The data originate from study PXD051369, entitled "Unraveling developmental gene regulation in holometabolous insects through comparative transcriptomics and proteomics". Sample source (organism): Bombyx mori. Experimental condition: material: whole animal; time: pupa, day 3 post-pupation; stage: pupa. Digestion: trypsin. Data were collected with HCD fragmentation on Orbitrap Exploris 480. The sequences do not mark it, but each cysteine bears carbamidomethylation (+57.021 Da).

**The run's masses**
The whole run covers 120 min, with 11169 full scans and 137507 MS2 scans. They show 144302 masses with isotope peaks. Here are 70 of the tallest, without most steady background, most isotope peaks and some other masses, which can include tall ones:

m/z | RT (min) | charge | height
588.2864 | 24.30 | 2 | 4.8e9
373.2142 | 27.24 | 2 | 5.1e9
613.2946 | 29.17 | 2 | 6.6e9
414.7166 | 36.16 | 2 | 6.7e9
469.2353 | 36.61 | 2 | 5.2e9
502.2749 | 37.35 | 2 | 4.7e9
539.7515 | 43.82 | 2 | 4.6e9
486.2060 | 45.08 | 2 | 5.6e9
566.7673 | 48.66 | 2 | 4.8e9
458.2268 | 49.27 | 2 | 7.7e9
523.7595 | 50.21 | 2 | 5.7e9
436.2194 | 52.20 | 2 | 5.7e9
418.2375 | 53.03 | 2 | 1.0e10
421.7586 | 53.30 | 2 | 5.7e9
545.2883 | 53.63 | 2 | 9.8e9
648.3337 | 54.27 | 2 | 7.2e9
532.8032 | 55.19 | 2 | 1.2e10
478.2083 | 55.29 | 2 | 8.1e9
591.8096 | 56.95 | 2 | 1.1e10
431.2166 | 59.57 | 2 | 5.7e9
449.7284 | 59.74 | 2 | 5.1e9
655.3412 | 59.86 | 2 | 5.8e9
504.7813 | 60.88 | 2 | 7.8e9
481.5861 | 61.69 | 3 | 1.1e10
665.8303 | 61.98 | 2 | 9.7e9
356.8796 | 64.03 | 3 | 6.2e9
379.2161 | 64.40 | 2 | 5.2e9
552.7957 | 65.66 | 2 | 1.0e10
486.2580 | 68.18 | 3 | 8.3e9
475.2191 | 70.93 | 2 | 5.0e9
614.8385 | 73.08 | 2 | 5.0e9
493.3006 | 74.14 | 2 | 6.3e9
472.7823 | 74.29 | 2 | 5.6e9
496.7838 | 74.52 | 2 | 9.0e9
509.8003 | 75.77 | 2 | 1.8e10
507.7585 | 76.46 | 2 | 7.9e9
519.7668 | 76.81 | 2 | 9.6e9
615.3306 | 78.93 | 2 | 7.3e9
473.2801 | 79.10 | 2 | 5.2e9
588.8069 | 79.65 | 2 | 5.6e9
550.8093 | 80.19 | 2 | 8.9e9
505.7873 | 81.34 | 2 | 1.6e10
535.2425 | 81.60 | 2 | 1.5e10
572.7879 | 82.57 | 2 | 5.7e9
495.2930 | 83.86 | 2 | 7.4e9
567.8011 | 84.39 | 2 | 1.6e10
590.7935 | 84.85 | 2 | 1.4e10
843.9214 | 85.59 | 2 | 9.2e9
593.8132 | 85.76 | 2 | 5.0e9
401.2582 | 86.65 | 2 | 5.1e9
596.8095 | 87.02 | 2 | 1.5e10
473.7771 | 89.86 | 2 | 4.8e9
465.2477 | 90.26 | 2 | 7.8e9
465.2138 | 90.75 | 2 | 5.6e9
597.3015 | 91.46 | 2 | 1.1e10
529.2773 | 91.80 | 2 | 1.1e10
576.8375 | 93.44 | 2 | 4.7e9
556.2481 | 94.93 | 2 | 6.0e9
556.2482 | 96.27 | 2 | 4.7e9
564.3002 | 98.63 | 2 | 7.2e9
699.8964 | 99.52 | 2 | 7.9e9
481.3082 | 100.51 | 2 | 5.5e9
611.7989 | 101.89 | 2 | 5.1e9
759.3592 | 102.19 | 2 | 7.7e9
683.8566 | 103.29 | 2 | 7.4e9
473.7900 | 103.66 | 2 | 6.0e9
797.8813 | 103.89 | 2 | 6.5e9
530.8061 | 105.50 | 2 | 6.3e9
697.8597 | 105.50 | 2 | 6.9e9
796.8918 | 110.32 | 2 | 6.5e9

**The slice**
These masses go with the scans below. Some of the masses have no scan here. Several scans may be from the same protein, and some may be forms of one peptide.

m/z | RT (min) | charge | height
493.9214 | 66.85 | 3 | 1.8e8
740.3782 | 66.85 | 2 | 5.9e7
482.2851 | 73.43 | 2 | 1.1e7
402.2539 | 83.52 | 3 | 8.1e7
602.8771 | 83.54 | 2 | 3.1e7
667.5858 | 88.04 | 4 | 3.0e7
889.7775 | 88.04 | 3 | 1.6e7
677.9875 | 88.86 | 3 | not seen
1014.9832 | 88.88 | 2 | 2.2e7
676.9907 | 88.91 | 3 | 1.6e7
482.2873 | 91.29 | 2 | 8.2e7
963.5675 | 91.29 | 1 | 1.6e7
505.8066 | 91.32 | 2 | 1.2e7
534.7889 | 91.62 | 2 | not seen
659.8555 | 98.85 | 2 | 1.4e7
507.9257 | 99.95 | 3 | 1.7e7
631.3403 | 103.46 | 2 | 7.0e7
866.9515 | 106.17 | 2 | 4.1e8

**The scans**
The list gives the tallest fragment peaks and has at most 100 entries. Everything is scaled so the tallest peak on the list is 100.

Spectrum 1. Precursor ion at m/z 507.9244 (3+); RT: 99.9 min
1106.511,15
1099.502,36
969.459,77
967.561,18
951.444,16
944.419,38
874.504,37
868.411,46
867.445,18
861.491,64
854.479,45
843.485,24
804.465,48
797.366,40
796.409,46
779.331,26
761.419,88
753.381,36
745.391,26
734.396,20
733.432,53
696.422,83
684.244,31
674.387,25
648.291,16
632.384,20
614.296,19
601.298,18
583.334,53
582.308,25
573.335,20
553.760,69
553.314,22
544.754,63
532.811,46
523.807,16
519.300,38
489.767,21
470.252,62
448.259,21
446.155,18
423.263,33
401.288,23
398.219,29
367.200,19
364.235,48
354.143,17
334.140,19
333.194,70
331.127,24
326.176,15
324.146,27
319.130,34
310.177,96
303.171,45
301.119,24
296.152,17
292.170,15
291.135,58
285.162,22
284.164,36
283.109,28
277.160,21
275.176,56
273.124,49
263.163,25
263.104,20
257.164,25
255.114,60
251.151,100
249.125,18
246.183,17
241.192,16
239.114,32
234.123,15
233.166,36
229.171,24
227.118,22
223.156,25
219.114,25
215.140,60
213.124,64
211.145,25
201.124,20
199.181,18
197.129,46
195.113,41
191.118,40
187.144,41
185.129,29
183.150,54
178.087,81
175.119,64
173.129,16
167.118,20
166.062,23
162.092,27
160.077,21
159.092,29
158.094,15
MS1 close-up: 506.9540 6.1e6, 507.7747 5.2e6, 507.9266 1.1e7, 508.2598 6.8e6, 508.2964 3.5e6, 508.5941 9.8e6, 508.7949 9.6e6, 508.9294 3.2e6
Labelled peaks: 310.18 = y2 +YK | 423.26 = y3 +L | 753.38 = y6 +TND | 868.41 = y7 +D | 969.46 = y8 +T | 1106.51 = y9 +H | 553.76 = y9(2+) | 303.17 = b2 +(+42.01)-IF | 553.31 = b4 +LH | 277.16 = b4(2+) | 1099.50 = b9 | 951.44 = y8-18 | 544.75 = y9-18(2+) | 601.30 = y10-18(2+) | 285.16 = b2-18 | 275.18 = a2
Suggested sequence: (+42.01)-IFLHTDTNDLYK
Reliability: very likely
Protein: CRAL-TRIO domain-containing protein (A0A8R2AJ51)

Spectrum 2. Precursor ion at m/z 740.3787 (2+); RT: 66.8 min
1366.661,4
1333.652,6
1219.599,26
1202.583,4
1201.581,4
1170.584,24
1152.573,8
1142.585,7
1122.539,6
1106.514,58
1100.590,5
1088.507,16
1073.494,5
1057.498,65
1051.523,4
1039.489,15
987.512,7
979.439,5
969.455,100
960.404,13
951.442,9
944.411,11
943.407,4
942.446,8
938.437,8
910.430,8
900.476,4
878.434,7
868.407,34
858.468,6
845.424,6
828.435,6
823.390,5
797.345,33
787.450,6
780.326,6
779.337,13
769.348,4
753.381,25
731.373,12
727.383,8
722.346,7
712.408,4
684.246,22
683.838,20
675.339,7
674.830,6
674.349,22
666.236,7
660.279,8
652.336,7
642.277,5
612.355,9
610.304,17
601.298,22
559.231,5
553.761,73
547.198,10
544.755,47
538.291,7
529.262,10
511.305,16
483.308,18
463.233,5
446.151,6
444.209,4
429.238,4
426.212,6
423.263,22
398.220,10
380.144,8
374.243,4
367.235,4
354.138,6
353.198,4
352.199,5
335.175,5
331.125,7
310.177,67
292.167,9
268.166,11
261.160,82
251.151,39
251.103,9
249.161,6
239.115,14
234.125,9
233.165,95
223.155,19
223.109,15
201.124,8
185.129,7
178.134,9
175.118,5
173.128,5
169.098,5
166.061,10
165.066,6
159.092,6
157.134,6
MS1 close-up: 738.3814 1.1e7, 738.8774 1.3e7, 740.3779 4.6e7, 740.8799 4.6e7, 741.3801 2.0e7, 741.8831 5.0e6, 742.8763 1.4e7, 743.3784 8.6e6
Compared with scan 1, this peptide measures about 42.01 Da lighter. The peaks in common include scan 1's y2, y3, y6, y7, y8, y9 and y9(2+). Shifted by that mass: that scan's b2 to 261.16, b4 to 511.31, b9 to 1057.50.
Labelled peaks: 310.18 = y2 +YK | 423.26 = y3 +L | 538.29 = y4 +D | 652.34 = y5 +N | 753.38 = y6 +T | 868.41 = y7 +D | 969.46 = y8 +T | 1106.51 = y9 +H | 553.76 = y9(2+) | 1219.60 = y10 +L | 610.30 = y10(2+) | 1366.66 = y11 +F | 683.84 = y11(2+) | 261.16 = b2 +IF | 374.24 = b3 +L | 511.31 = b4 +H | 612.36 = b5 +T | 727.38 = b6 +D | 828.44 = b7 +T | 1057.50 = b9 +ND | 1170.58 = b10 +L | 1333.65 = b11 +Y | 292.17 = y2-18 | 951.44 = y8-18 | 1088.51 = y9-18 | 544.76 = y9-18(2+) | 1201.58 = y10-18 | 1202.58 = y10-17 | 601.30 = y10-18(2+) | 674.83 = y11-18(2+) | 1039.49 = b9-18 | 1152.57 = b10-18 | 233.17 = a2 | 483.31 = a4 | 1142.59 = a10 | 731.37 = p-18(2+) | 223.16 = int LH-28 | 239.12 = int HT | 251.15 = int LH | 331.13 = int DTN | 352.20 = int LHT | 398.22 = int FLH | 444.21 = int TNDL | 446.15 = int DTND
Suggested sequence: IFLHTDTNDLYK
Reliability: near certain
Protein: CRAL-TRIO domain-containing protein (A0A8R2AJ51)

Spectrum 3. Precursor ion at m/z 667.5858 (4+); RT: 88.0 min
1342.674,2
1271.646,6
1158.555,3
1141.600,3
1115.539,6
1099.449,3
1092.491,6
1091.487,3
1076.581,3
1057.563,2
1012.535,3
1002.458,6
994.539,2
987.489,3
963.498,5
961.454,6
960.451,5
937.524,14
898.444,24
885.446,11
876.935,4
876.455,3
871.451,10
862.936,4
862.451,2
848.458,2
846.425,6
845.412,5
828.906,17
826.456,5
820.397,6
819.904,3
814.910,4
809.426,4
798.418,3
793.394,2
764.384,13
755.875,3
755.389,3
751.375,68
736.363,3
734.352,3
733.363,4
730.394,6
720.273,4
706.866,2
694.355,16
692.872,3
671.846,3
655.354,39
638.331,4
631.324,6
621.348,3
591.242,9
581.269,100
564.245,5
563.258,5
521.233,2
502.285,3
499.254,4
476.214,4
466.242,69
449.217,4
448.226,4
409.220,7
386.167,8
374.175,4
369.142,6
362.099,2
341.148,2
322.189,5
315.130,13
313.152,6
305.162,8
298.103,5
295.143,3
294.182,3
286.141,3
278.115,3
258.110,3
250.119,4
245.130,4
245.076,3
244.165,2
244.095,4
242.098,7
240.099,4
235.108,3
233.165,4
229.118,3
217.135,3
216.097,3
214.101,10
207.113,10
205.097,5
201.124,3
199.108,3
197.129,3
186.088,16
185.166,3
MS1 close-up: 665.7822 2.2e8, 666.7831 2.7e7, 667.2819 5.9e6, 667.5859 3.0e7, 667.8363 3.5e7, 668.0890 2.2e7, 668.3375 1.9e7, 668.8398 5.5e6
Labelled peaks: 322.19 = y2 +FR | 409.22 = y3 +S | 466.24 = y4 +G | 581.27 = y5 +D | 694.36 = y6 +I | 751.38 = y7 +G | 898.44 = y8 +F | 186.09 = b2 +AN | 315.13 = b3 +E | 386.17 = b4 +A | 499.25 = b5 +L | 655.35 = b6 +R | 809.43 = b8 +PG | 937.52 = b9 +K | 706.87 = b13(2+) | 764.38 = b14(2+) +D | 828.91 = b15(2+) +E | 885.45 = b16(2+) +L | 987.49 = b18(2+) +FG | 305.16 = y2-17 | 449.22 = y4-17 | 563.26 = y5-18 | 564.25 = y5-17 | 733.36 = y7-18 | 734.35 = y7-17 | 298.10 = b3-17 | 369.14 = b4-17 | 638.33 = b6-17 | 755.88 = b14-17(2+) | 819.90 = b15-18(2+) | 820.40 = b15-17(2+) | 876.94 = b16-17(2+) | 199.11 = int PT | 201.12 = int ID-28 | 205.10 = int FG | 207.11 = int SF-28 | 216.10 = int TN | 229.12 = int ID | 235.11 = int SF | 244.10 = int NE | 245.08 = int DE | 250.12 = int NY-28 | 278.12 = int NY | 286.14 = int GID | 295.14 = int PTN-18 | 313.15 = int PTN | 476.21 = int PTNY | 591.24 = int PTNYD
Suggested sequence: ANEALRPGKPTNYDELFGIDGSFR
Reliability: near certain
Protein: CRAL-TRIO domain-containing protein (A0A8R2AJ51)

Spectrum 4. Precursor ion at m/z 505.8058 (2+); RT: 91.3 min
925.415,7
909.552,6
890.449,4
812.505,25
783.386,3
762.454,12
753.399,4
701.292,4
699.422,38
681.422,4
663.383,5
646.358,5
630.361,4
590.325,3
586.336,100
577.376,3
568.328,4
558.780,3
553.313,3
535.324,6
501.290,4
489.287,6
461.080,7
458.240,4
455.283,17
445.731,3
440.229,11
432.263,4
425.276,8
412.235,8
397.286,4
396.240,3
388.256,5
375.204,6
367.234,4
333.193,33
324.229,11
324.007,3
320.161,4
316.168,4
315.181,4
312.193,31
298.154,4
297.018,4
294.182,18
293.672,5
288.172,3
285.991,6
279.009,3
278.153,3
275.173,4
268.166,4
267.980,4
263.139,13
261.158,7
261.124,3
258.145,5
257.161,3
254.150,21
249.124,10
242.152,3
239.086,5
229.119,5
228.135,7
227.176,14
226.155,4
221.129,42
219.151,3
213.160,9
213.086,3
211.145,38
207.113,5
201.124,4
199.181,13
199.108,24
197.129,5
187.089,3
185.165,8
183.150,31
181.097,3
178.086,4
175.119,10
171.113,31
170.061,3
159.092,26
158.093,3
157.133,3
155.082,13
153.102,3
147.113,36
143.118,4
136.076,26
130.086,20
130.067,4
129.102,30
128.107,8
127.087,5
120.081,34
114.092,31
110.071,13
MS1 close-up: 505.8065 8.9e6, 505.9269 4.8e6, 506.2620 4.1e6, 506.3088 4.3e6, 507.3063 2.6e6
Labelled peaks: 147.11 = y1 +K | 333.19 = y2 +W | 432.26 = y3 +V | 489.29 = y4 +G | 586.34 = y5 +P | 293.67 = y5(2+) | 699.42 = y6 +L | 812.51 = y7 +L | 909.55 = y8 +P | 455.28 = y8(2+) | 199.11 = b2 +TP | 312.19 = b3 +L | 425.28 = b4 +L | 129.10 = y1-18 | 130.09 = y1-17 | 315.18 = y2-18 | 316.17 = y2-17 | 181.10 = b2-18 | 294.18 = b3-18 | 171.11 = a2 | 127.09 = int PG-28 | 155.08 = int PG | 183.15 = int PL-28 | 199.18 = int LL-28 | 211.15 = int PL | 227.18 = int LL | 254.15 = int PGV | 268.17 = int LPG | 324.23 = int PLL | 367.23 = int LPGV | 440.23 = int PGVW | 577.38 = int PLLPGV | 159.09 = immonium W
Suggested sequence: TPLLPGVWK
Reliability: near certain
Protein: protein xylosyltransferase (A0A8R2AKV5)

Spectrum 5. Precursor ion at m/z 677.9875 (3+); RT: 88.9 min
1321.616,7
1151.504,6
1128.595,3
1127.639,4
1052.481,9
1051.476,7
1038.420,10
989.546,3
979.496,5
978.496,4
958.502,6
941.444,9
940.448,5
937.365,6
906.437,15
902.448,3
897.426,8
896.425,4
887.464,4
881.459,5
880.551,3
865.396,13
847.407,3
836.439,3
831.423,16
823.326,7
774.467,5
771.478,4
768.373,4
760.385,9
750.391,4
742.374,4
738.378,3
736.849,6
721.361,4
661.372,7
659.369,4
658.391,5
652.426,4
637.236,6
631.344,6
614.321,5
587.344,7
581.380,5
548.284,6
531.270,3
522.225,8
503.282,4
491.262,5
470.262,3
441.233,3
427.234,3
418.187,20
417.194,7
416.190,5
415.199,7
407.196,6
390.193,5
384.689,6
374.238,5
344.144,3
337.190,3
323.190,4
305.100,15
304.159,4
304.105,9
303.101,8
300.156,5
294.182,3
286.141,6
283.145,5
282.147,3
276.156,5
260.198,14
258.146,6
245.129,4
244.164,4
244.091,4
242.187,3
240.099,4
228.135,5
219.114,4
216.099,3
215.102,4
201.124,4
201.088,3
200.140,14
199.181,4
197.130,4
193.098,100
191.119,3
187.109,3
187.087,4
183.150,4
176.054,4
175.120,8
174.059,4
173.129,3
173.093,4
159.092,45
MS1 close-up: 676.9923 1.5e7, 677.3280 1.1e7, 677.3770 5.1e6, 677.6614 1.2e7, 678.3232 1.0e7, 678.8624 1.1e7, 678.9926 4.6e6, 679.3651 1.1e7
Labelled peaks: 260.20 = y2 +IK | 374.24 = y3 +N | 503.28 = y4 +E | 631.34 = y5 +Q | 760.39 = y6 +E | 831.42 = y7 +A | 978.50 = y8 +F | 242.19 = b2 +KL | 865.40 = b7 | 1051.48 = b8 +W | 614.32 = y5-17 | 742.37 = y6-18 | 159.09 = immonium W | 979.50 = y8 isotope | 1052.48 = b8 isotope
Suggested sequence: KLDEYTDWFAEQENIK at M+3
Reliability: very likely
Protein: CRAL-TRIO domain-containing protein (A0A8R2AJ51)

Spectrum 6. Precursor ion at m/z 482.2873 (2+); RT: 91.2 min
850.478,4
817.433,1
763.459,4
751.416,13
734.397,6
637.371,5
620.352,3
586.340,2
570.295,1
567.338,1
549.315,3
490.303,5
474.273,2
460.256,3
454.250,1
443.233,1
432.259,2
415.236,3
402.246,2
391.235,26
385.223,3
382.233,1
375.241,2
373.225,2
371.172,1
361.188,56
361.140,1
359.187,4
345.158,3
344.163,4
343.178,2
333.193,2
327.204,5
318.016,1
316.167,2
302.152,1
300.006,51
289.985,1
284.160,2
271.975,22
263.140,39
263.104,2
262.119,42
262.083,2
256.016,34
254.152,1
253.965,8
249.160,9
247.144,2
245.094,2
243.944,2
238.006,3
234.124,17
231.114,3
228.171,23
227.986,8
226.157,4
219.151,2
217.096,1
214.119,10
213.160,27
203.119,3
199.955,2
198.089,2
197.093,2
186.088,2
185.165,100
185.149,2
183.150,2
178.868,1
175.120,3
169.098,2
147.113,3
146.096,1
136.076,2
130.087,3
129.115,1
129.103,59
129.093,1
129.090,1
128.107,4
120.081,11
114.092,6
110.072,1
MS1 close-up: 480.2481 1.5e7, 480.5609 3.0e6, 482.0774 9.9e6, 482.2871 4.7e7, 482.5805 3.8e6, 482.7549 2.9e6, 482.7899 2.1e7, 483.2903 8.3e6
Labelled peaks: 263.14 = y2 +PF | 391.24 = y3 +K | 490.30 = y4 +V | 637.37 = y5 +F | 751.42 = y6 +N | 850.48 = y7 +V | 213.16 = b2 +IV | 327.20 = b3 +N | 474.27 = b4 +F | 373.23 = y3-18 | 620.35 = y5-17 | 734.40 = y6-17 | 185.17 = a2 | 361.19 = int VNF | 375.24 = int FVK | 460.26 = int VNFV | 120.08 = immonium F
Suggested sequence: IVNFVKPF
Reliability: near certain
Protein: CRAL-TRIO domain-containing protein (A0A8R2AJ51)

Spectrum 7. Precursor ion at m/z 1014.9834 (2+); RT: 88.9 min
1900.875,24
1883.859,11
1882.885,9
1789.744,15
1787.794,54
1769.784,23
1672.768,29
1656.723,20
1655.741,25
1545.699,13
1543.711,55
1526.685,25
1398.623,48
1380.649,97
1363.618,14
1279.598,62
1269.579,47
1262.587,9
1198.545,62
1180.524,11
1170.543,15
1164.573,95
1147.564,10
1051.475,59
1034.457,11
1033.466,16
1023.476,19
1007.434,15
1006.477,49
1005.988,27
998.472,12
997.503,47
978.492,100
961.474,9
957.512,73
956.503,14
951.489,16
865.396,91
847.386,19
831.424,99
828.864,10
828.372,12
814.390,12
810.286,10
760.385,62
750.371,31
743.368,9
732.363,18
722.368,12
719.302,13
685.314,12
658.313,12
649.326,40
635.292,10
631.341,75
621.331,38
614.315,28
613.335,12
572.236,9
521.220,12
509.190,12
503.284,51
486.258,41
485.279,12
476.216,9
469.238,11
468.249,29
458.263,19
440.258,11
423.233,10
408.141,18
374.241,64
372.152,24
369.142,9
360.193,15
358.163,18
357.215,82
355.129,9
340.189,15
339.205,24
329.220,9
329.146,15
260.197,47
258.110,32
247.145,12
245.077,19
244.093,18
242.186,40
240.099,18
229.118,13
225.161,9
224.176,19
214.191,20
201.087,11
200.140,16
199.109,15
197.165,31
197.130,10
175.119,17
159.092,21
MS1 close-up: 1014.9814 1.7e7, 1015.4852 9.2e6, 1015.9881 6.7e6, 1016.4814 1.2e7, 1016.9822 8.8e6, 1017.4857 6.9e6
Labelled peaks: 260.20 = y2 +IK | 374.24 = y3 +N | 503.28 = y4 +E | 631.34 = y5 +Q | 760.39 = y6 +E | 831.42 = y7 +A | 978.49 = y8 +F | 1164.57 = y9 +W | 1279.60 = y10 +D | 1380.65 = y11 +T | 1543.71 = y12 +Y | 1672.77 = y13 +E | 1787.79 = y14 +D | 1900.88 = y15 +L | 242.19 = b2 +KL | 357.22 = b3 +D | 486.26 = b4 +E | 649.33 = b5 +Y | 750.37 = b6 +T | 865.40 = b7 +D | 1051.48 = b8 +W | 1198.55 = b9 +F | 1269.58 = b10 +A | 635.29 = b10(2+) | 1398.62 = b11 +E | 1526.69 = b12 +Q | 1655.74 = b13 +E | 828.37 = b13(2+) | 1769.78 = b14 +N | 485.28 = y4-18 | 613.34 = y5-18 | 614.32 = y5-17 | 743.37 = y6-17 | 814.39 = y7-17 | 961.47 = y8-17 | 1262.59 = y10-17 | 1363.62 = y11-17 | 1883.86 = y15-17 | 224.18 = b2-18 | 225.16 = b2-17 | 339.21 = b3-18 | 340.19 = b3-17 | 468.25 = b4-18 | 469.24 = b4-17 | 732.36 = b6-18 | 847.39 = b7-18 | 1033.47 = b8-18 | 1034.46 = b8-17 | 1180.52 = b9-18 | 214.19 = a2 | 329.22 = a3 | 458.26 = a4 | 1023.48 = a8 | 1170.54 = a9 | 1005.99 = p-18(2+) | 1006.48 = p-17(2+) | 201.09 = int AE | 229.12 = int LD | 240.10 = int EQ-18 | 244.09 = int EN | 245.08 = int DE | 258.11 = int EQ | 329.15 = int AEQ | 358.16 = int LDE | 372.15 = int QEN | 408.14 = int DEY | 476.22 = int FAEQ | 509.19 = int DEYT | 159.09 = immonium W
Suggested sequence: KLDEYTDWFAEQENIK
Reliability: near certain
Protein: CRAL-TRIO domain-containing protein (A0A8R2AJ51)

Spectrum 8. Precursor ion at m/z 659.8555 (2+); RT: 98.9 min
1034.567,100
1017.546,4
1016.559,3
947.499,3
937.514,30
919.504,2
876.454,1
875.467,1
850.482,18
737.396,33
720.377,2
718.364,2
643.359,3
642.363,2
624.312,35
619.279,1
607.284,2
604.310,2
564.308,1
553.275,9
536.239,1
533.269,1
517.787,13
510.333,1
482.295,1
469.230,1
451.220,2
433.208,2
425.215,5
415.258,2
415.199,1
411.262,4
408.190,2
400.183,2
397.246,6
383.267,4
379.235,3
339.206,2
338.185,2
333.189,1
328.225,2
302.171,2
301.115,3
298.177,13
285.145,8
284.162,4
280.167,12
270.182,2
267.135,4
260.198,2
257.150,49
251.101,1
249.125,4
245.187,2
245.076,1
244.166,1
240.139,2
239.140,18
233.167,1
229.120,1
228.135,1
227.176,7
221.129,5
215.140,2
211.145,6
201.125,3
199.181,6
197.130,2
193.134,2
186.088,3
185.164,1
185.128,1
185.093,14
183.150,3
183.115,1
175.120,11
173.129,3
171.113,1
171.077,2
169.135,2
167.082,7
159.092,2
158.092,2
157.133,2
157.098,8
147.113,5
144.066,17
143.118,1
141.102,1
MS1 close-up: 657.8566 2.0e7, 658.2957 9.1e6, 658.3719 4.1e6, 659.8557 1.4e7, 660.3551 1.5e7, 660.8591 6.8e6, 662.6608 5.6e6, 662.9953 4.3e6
Labelled peaks: no assignments
Suggested sequence: none found

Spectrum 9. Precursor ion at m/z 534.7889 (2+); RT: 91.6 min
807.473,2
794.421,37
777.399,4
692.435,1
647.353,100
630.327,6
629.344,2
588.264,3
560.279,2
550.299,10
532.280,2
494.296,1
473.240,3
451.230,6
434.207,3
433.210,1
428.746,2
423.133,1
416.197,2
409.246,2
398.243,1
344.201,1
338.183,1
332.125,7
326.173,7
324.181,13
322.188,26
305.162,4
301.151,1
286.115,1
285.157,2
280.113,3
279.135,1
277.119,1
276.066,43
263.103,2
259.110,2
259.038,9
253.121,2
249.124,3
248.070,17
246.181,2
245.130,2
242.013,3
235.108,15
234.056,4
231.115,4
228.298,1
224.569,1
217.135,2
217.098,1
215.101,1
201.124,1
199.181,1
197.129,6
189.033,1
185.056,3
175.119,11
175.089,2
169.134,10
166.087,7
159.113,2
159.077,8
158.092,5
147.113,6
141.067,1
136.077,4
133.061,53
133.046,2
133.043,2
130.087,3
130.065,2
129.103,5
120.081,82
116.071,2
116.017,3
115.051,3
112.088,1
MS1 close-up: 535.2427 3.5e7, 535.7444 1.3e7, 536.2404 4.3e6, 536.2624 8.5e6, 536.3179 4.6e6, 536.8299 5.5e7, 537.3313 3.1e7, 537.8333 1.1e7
Labelled peaks: no assignments
Suggested sequence: unidentified
Seems to contain ions of: DCFPVEFR, charge 2, m/z 535.24; its peaks: 175.12 = y1 | 276.07 = b2 | 322.19 = y2 | 423.13 = b3 | 451.23 = y3 | 550.30 = y4 | 647.35 = y5 | 794.42 = y6

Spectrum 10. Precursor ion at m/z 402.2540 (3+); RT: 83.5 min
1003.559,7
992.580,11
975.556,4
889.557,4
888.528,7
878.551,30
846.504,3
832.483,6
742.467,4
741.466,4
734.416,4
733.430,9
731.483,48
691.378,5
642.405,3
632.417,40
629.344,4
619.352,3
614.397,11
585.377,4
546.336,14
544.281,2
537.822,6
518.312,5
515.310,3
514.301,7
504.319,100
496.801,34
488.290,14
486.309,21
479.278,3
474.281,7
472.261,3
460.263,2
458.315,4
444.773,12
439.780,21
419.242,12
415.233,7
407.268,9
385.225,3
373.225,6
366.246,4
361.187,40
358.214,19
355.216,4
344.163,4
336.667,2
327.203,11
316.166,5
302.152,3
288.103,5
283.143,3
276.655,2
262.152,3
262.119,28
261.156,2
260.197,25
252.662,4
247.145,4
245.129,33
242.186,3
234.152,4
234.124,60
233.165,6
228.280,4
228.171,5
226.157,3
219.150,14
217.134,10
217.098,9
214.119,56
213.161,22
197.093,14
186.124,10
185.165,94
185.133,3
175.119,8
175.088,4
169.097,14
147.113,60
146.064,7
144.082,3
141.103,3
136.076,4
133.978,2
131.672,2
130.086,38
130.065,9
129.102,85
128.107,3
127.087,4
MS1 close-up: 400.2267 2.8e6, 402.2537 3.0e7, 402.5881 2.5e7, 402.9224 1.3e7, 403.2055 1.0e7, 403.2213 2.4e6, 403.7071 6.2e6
Compared with scan 6, the neutral mass is about 241.18 Da heavier. The peaks in common include scan 6's b2 and b3. Shifted by that mass: that scan's y2 to 504.32 (y4 here), y3 to 632.42 (y5 here), y4 to 731.48 (y6 here), y5 to 878.55 (y7 here).
Labelled peaks: 147.11 = y1 +K | 260.20 = y2 +I | 407.27 = y3 +F | 504.32 = y4 +P | 252.66 = y4(2+) | 632.42 = y5 +K | 731.48 = y6 +V | 366.25 = y6(2+) | 878.55 = y7 +F | 439.78 = y7(2+) | 496.80 = y8(2+) +N | 546.34 = y9(2+) +V | 213.16 = b2 +IV | 327.20 = b3 +N | 129.10 = y1-18 | 130.09 = y1-17 | 242.19 = y2-18 | 486.31 = y4-18 | 488.29 = y8-17(2+) | 537.82 = y9-17(2+) | 185.17 = a2 | 186.12 = int VN-28 | 214.12 = int VN | 217.13 = int PF-28 | 219.15 = int FV-28 | 226.16 = int KP | 228.17 = int VK | 234.12 = int NF-28 | 245.13 = int PF | 247.15 = int FV | 262.12 = int NF | 358.21 = int PFI | 361.19 = int VNF | 373.23 = int KPF
Suggested sequence: IVNFVKPFIK
Reliability: near certain
Protein: CRAL-TRIO domain-containing protein (A0A8R2AJ51)

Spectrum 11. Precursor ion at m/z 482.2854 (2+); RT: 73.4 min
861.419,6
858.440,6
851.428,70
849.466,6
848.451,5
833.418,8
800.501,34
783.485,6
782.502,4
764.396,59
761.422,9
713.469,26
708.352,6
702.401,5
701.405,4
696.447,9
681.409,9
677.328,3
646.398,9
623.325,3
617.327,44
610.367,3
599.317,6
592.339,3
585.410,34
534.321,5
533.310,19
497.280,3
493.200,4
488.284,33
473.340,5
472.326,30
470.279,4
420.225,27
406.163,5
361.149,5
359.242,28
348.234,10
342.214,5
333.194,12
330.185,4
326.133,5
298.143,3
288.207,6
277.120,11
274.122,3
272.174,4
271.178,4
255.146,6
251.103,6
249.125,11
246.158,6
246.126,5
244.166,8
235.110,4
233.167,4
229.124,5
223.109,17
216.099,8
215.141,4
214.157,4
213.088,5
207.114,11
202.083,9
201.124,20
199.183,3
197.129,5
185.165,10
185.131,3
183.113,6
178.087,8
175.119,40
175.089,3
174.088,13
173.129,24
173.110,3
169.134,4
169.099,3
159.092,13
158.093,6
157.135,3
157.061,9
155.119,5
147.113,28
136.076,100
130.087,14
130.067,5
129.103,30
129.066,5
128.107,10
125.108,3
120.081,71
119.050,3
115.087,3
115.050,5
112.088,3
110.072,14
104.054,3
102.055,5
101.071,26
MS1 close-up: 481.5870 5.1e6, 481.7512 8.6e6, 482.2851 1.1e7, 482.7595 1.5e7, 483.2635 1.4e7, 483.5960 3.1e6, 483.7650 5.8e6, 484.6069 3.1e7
Labelled peaks: 175.12 = y1 +R | 288.21 = y2 +L | 359.24 = y3 +A | 472.33 = y4 +L | 585.41 = y5 +L | 713.47 = y6 +Q | 800.50 = y7 +S | 251.10 = b2 +YS | 158.09 = y1-17 | 271.18 = y2-17 | 342.21 = y3-17 | 696.45 = y6-17 | 361.15 = b3-18 | 223.11 = a2 | 101.07 = immonium Q | 112.09 = immonium R-17 | 136.08 = immonium Y
Suggested sequence: YSQLLALR
Reliability: near certain
Protein: ATP-dependent helicase brm (A0A8R2M1C7)
Likely interfering peptide: NSDLISWK, charge 2, m/z 481.75; its peaks: 147.11 = y1 | 202.08 = b2 | 333.19 = y2 | 420.23 = y3 | 533.31 = y4 | 646.40 = y5 | 761.42 = y6 | 848.45 = y7

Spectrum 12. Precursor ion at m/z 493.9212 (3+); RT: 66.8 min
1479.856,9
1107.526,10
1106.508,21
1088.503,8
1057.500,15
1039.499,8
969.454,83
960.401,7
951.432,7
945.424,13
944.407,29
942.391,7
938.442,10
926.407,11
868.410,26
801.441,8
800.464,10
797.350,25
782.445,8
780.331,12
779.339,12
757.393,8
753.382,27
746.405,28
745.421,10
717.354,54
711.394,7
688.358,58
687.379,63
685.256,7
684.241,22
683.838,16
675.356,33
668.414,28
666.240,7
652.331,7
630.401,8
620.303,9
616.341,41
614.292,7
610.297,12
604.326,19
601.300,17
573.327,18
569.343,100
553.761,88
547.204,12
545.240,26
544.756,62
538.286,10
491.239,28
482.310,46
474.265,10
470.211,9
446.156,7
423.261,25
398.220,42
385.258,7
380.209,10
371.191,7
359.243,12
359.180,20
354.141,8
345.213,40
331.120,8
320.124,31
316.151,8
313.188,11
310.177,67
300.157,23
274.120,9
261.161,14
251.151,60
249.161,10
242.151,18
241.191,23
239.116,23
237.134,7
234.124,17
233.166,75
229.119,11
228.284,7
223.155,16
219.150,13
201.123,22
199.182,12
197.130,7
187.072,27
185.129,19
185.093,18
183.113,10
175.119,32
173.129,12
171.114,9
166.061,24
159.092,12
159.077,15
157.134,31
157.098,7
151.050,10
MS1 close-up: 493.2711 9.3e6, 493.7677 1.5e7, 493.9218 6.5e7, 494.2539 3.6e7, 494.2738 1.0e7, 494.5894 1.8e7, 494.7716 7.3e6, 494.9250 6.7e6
Same neutral mass as scan 2, at another charge and at about the same time. The peaks in common include that scan's y5, y6, y7, y8, y9, y9(2+), y10(2+) and y11(2+).
Labelled peaks: 310.18 = y2 +YK | 423.26 = y3 +L | 538.29 = y4 +D | 652.33 = y5 +N | 753.38 = y6 +T | 868.41 = y7 +D | 969.45 = y8 +T | 1106.51 = y9 +H | 553.76 = y9(2+) | 610.30 = y10(2+) +L | 683.84 = y11(2+) +F | 261.16 = b2 +IF | 1057.50 = b9 | 951.43 = y8-18 | 1088.50 = y9-18 | 544.76 = y9-18(2+) | 545.24 = y9-17(2+) | 601.30 = y10-18(2+) | 1039.50 = b9-18 | 233.17 = a2 | 354.14 = int HTD | 398.22 = int FLH | 446.16 = int DTND
Suggested sequence: IFLHTDTNDLYK
Reliability: near certain
Protein: CRAL-TRIO domain-containing protein (A0A8R2AJ51)
Likely interfering peptide: GDFVSPPLR, charge 2, m/z 494.27; its peaks: 175.12 = y1 | 320.12 = b3 | 385.26 = y3 | 482.31 = y4 | 569.34 = y5 | 668.41 = y6

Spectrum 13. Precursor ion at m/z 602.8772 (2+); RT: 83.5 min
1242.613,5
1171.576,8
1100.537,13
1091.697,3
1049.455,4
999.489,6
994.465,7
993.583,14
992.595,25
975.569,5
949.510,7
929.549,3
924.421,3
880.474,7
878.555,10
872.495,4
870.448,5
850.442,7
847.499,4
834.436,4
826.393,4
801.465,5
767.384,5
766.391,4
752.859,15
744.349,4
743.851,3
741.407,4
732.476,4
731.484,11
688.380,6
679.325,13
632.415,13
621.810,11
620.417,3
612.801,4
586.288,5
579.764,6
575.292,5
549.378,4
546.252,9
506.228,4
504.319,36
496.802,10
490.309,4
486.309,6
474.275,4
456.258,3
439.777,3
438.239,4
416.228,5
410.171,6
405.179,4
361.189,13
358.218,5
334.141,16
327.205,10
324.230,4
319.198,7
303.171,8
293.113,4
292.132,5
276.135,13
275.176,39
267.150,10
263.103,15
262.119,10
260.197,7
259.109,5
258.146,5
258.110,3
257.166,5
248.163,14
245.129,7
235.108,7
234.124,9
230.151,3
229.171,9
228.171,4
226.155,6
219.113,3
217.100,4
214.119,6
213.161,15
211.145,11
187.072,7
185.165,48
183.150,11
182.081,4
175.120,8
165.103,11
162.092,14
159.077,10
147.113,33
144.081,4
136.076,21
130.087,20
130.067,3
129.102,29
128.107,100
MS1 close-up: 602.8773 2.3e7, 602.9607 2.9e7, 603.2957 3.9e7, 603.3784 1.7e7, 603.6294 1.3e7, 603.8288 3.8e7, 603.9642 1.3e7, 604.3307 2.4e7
The same neutral mass as scan 10, at another charge and at about the same time. Recurring here: scan 10's y1, y2, y4, y5, y6, y7, y7(2+) and y8(2+).
Labelled peaks: 147.11 = y1 +K | 260.20 = y2 +I | 504.32 = y4 +PF | 632.42 = y5 +K | 731.48 = y6 +V | 878.56 = y7 +F | 439.78 = y7(2+) | 992.60 = y8 +N | 496.80 = y8(2+) | 213.16 = b2 +IV | 327.21 = b3 +N | 474.28 = b4 +F | 129.10 = y1-18 | 130.09 = y1-17 | 486.31 = y4-18 | 975.57 = y8-17 | 456.26 = b4-18 | 185.17 = a2 | 361.19 = int VNF
Suggested sequence: IVNFVKPFIK
Reliability: near certain
Protein: CRAL-TRIO domain-containing protein (A0A8R2AJ51)

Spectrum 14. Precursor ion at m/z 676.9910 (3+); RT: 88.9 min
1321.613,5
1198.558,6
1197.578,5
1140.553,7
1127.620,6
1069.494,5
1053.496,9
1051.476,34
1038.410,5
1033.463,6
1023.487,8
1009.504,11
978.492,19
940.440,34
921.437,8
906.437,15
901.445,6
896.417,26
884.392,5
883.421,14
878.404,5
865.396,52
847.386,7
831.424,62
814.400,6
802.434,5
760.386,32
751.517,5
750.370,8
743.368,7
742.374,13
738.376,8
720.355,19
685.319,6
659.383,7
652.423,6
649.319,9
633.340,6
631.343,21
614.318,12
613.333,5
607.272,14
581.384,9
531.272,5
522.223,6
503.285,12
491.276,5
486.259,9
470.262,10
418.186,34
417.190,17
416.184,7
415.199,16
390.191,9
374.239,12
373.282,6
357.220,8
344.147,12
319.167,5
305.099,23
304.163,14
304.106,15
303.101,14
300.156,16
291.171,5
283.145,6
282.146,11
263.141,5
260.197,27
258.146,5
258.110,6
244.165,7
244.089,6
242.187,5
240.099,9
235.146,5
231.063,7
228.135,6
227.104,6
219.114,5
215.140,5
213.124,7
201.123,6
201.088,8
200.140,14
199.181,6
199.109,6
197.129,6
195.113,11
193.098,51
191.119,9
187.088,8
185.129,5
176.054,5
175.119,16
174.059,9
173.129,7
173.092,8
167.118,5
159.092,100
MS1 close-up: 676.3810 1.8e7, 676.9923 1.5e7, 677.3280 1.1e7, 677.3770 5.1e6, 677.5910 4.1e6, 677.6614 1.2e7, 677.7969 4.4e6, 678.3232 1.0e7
Same neutral mass as scan 7, in a different charge state and at about the same time. Shared peaks include that scan's b8, y2, y3, y4, y5, y6, y7 and y8.
Labelled peaks: 260.20 = y2 +IK | 374.24 = y3 +N | 503.29 = y4 +E | 631.34 = y5 +Q | 760.39 = y6 +E | 831.42 = y7 +A | 978.49 = y8 +F | 242.19 = b2 +KL | 486.26 = b4 +DE | 649.32 = b5 +Y | 750.37 = b6 +T | 865.40 = b7 +D | 1051.48 = b8 +W | 613.33 = y5-18 | 614.32 = y5-17 | 742.37 = y6-18 | 814.40 = y7-17 | 847.39 = b7-18 | 1033.46 = b8-18 | 1023.49 = a8 | 159.09 = immonium W
Suggested sequence: KLDEYTDWFAEQENIK
Reliability: near certain
Protein: CRAL-TRIO domain-containing protein (A0A8R2AJ51)

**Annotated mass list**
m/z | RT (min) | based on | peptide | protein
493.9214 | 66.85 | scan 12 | IFLHTDTNDLYK | CRAL-TRIO domain-containing protein (A0A8R2AJ51)
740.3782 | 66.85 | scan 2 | IFLHTDTNDLYK | CRAL-TRIO domain-containing protein (A0A8R2AJ51)
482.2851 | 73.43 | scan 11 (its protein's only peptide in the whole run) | YSQLLALR | ATP-dependent helicase brm (A0A8R2M1C7) (rests on one peptide)
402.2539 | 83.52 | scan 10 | IVNFVKPFIK | CRAL-TRIO domain-containing protein (A0A8R2AJ51)
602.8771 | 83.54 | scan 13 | IVNFVKPFIK | CRAL-TRIO domain-containing protein (A0A8R2AJ51)
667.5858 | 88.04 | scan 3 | ANEALRPGKPTNYDELFGIDGSFR | CRAL-TRIO domain-containing protein (A0A8R2AJ51)
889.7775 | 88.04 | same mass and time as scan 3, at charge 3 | ANEALRPGKPTNYDELFGIDGSFR | CRAL-TRIO domain-containing protein (A0A8R2AJ51)
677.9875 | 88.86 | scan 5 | KLDEYTDWFAEQENIK at M+3 | CRAL-TRIO domain-containing protein (A0A8R2AJ51)
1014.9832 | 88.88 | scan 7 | KLDEYTDWFAEQENIK | CRAL-TRIO domain-containing protein (A0A8R2AJ51)
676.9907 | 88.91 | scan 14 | KLDEYTDWFAEQENIK | CRAL-TRIO domain-containing protein (A0A8R2AJ51)
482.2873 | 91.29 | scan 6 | IVNFVKPF | CRAL-TRIO domain-containing protein (A0A8R2AJ51)
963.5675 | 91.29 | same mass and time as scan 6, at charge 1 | IVNFVKPF | CRAL-TRIO domain-containing protein (A0A8R2AJ51)
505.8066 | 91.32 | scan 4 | TPLLPGVWK | protein xylosyltransferase (A0A8R2AKV5)
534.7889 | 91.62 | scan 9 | not assigned | -
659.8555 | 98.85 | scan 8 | not assigned | -
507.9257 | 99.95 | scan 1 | (+42.01)-IFLHTDTNDLYK | CRAL-TRIO domain-containing protein (A0A8R2AJ51)
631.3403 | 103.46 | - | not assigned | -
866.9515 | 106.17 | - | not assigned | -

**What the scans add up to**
- Scans 1, 2, 3, 5, 6, 7, 10, 12, 13 and 14: 5 peptides of CRAL-TRIO domain-containing protein (A0A8R2AJ51). These scans cover residues 207-216, 223-234 and 262-301 of its 306 residues.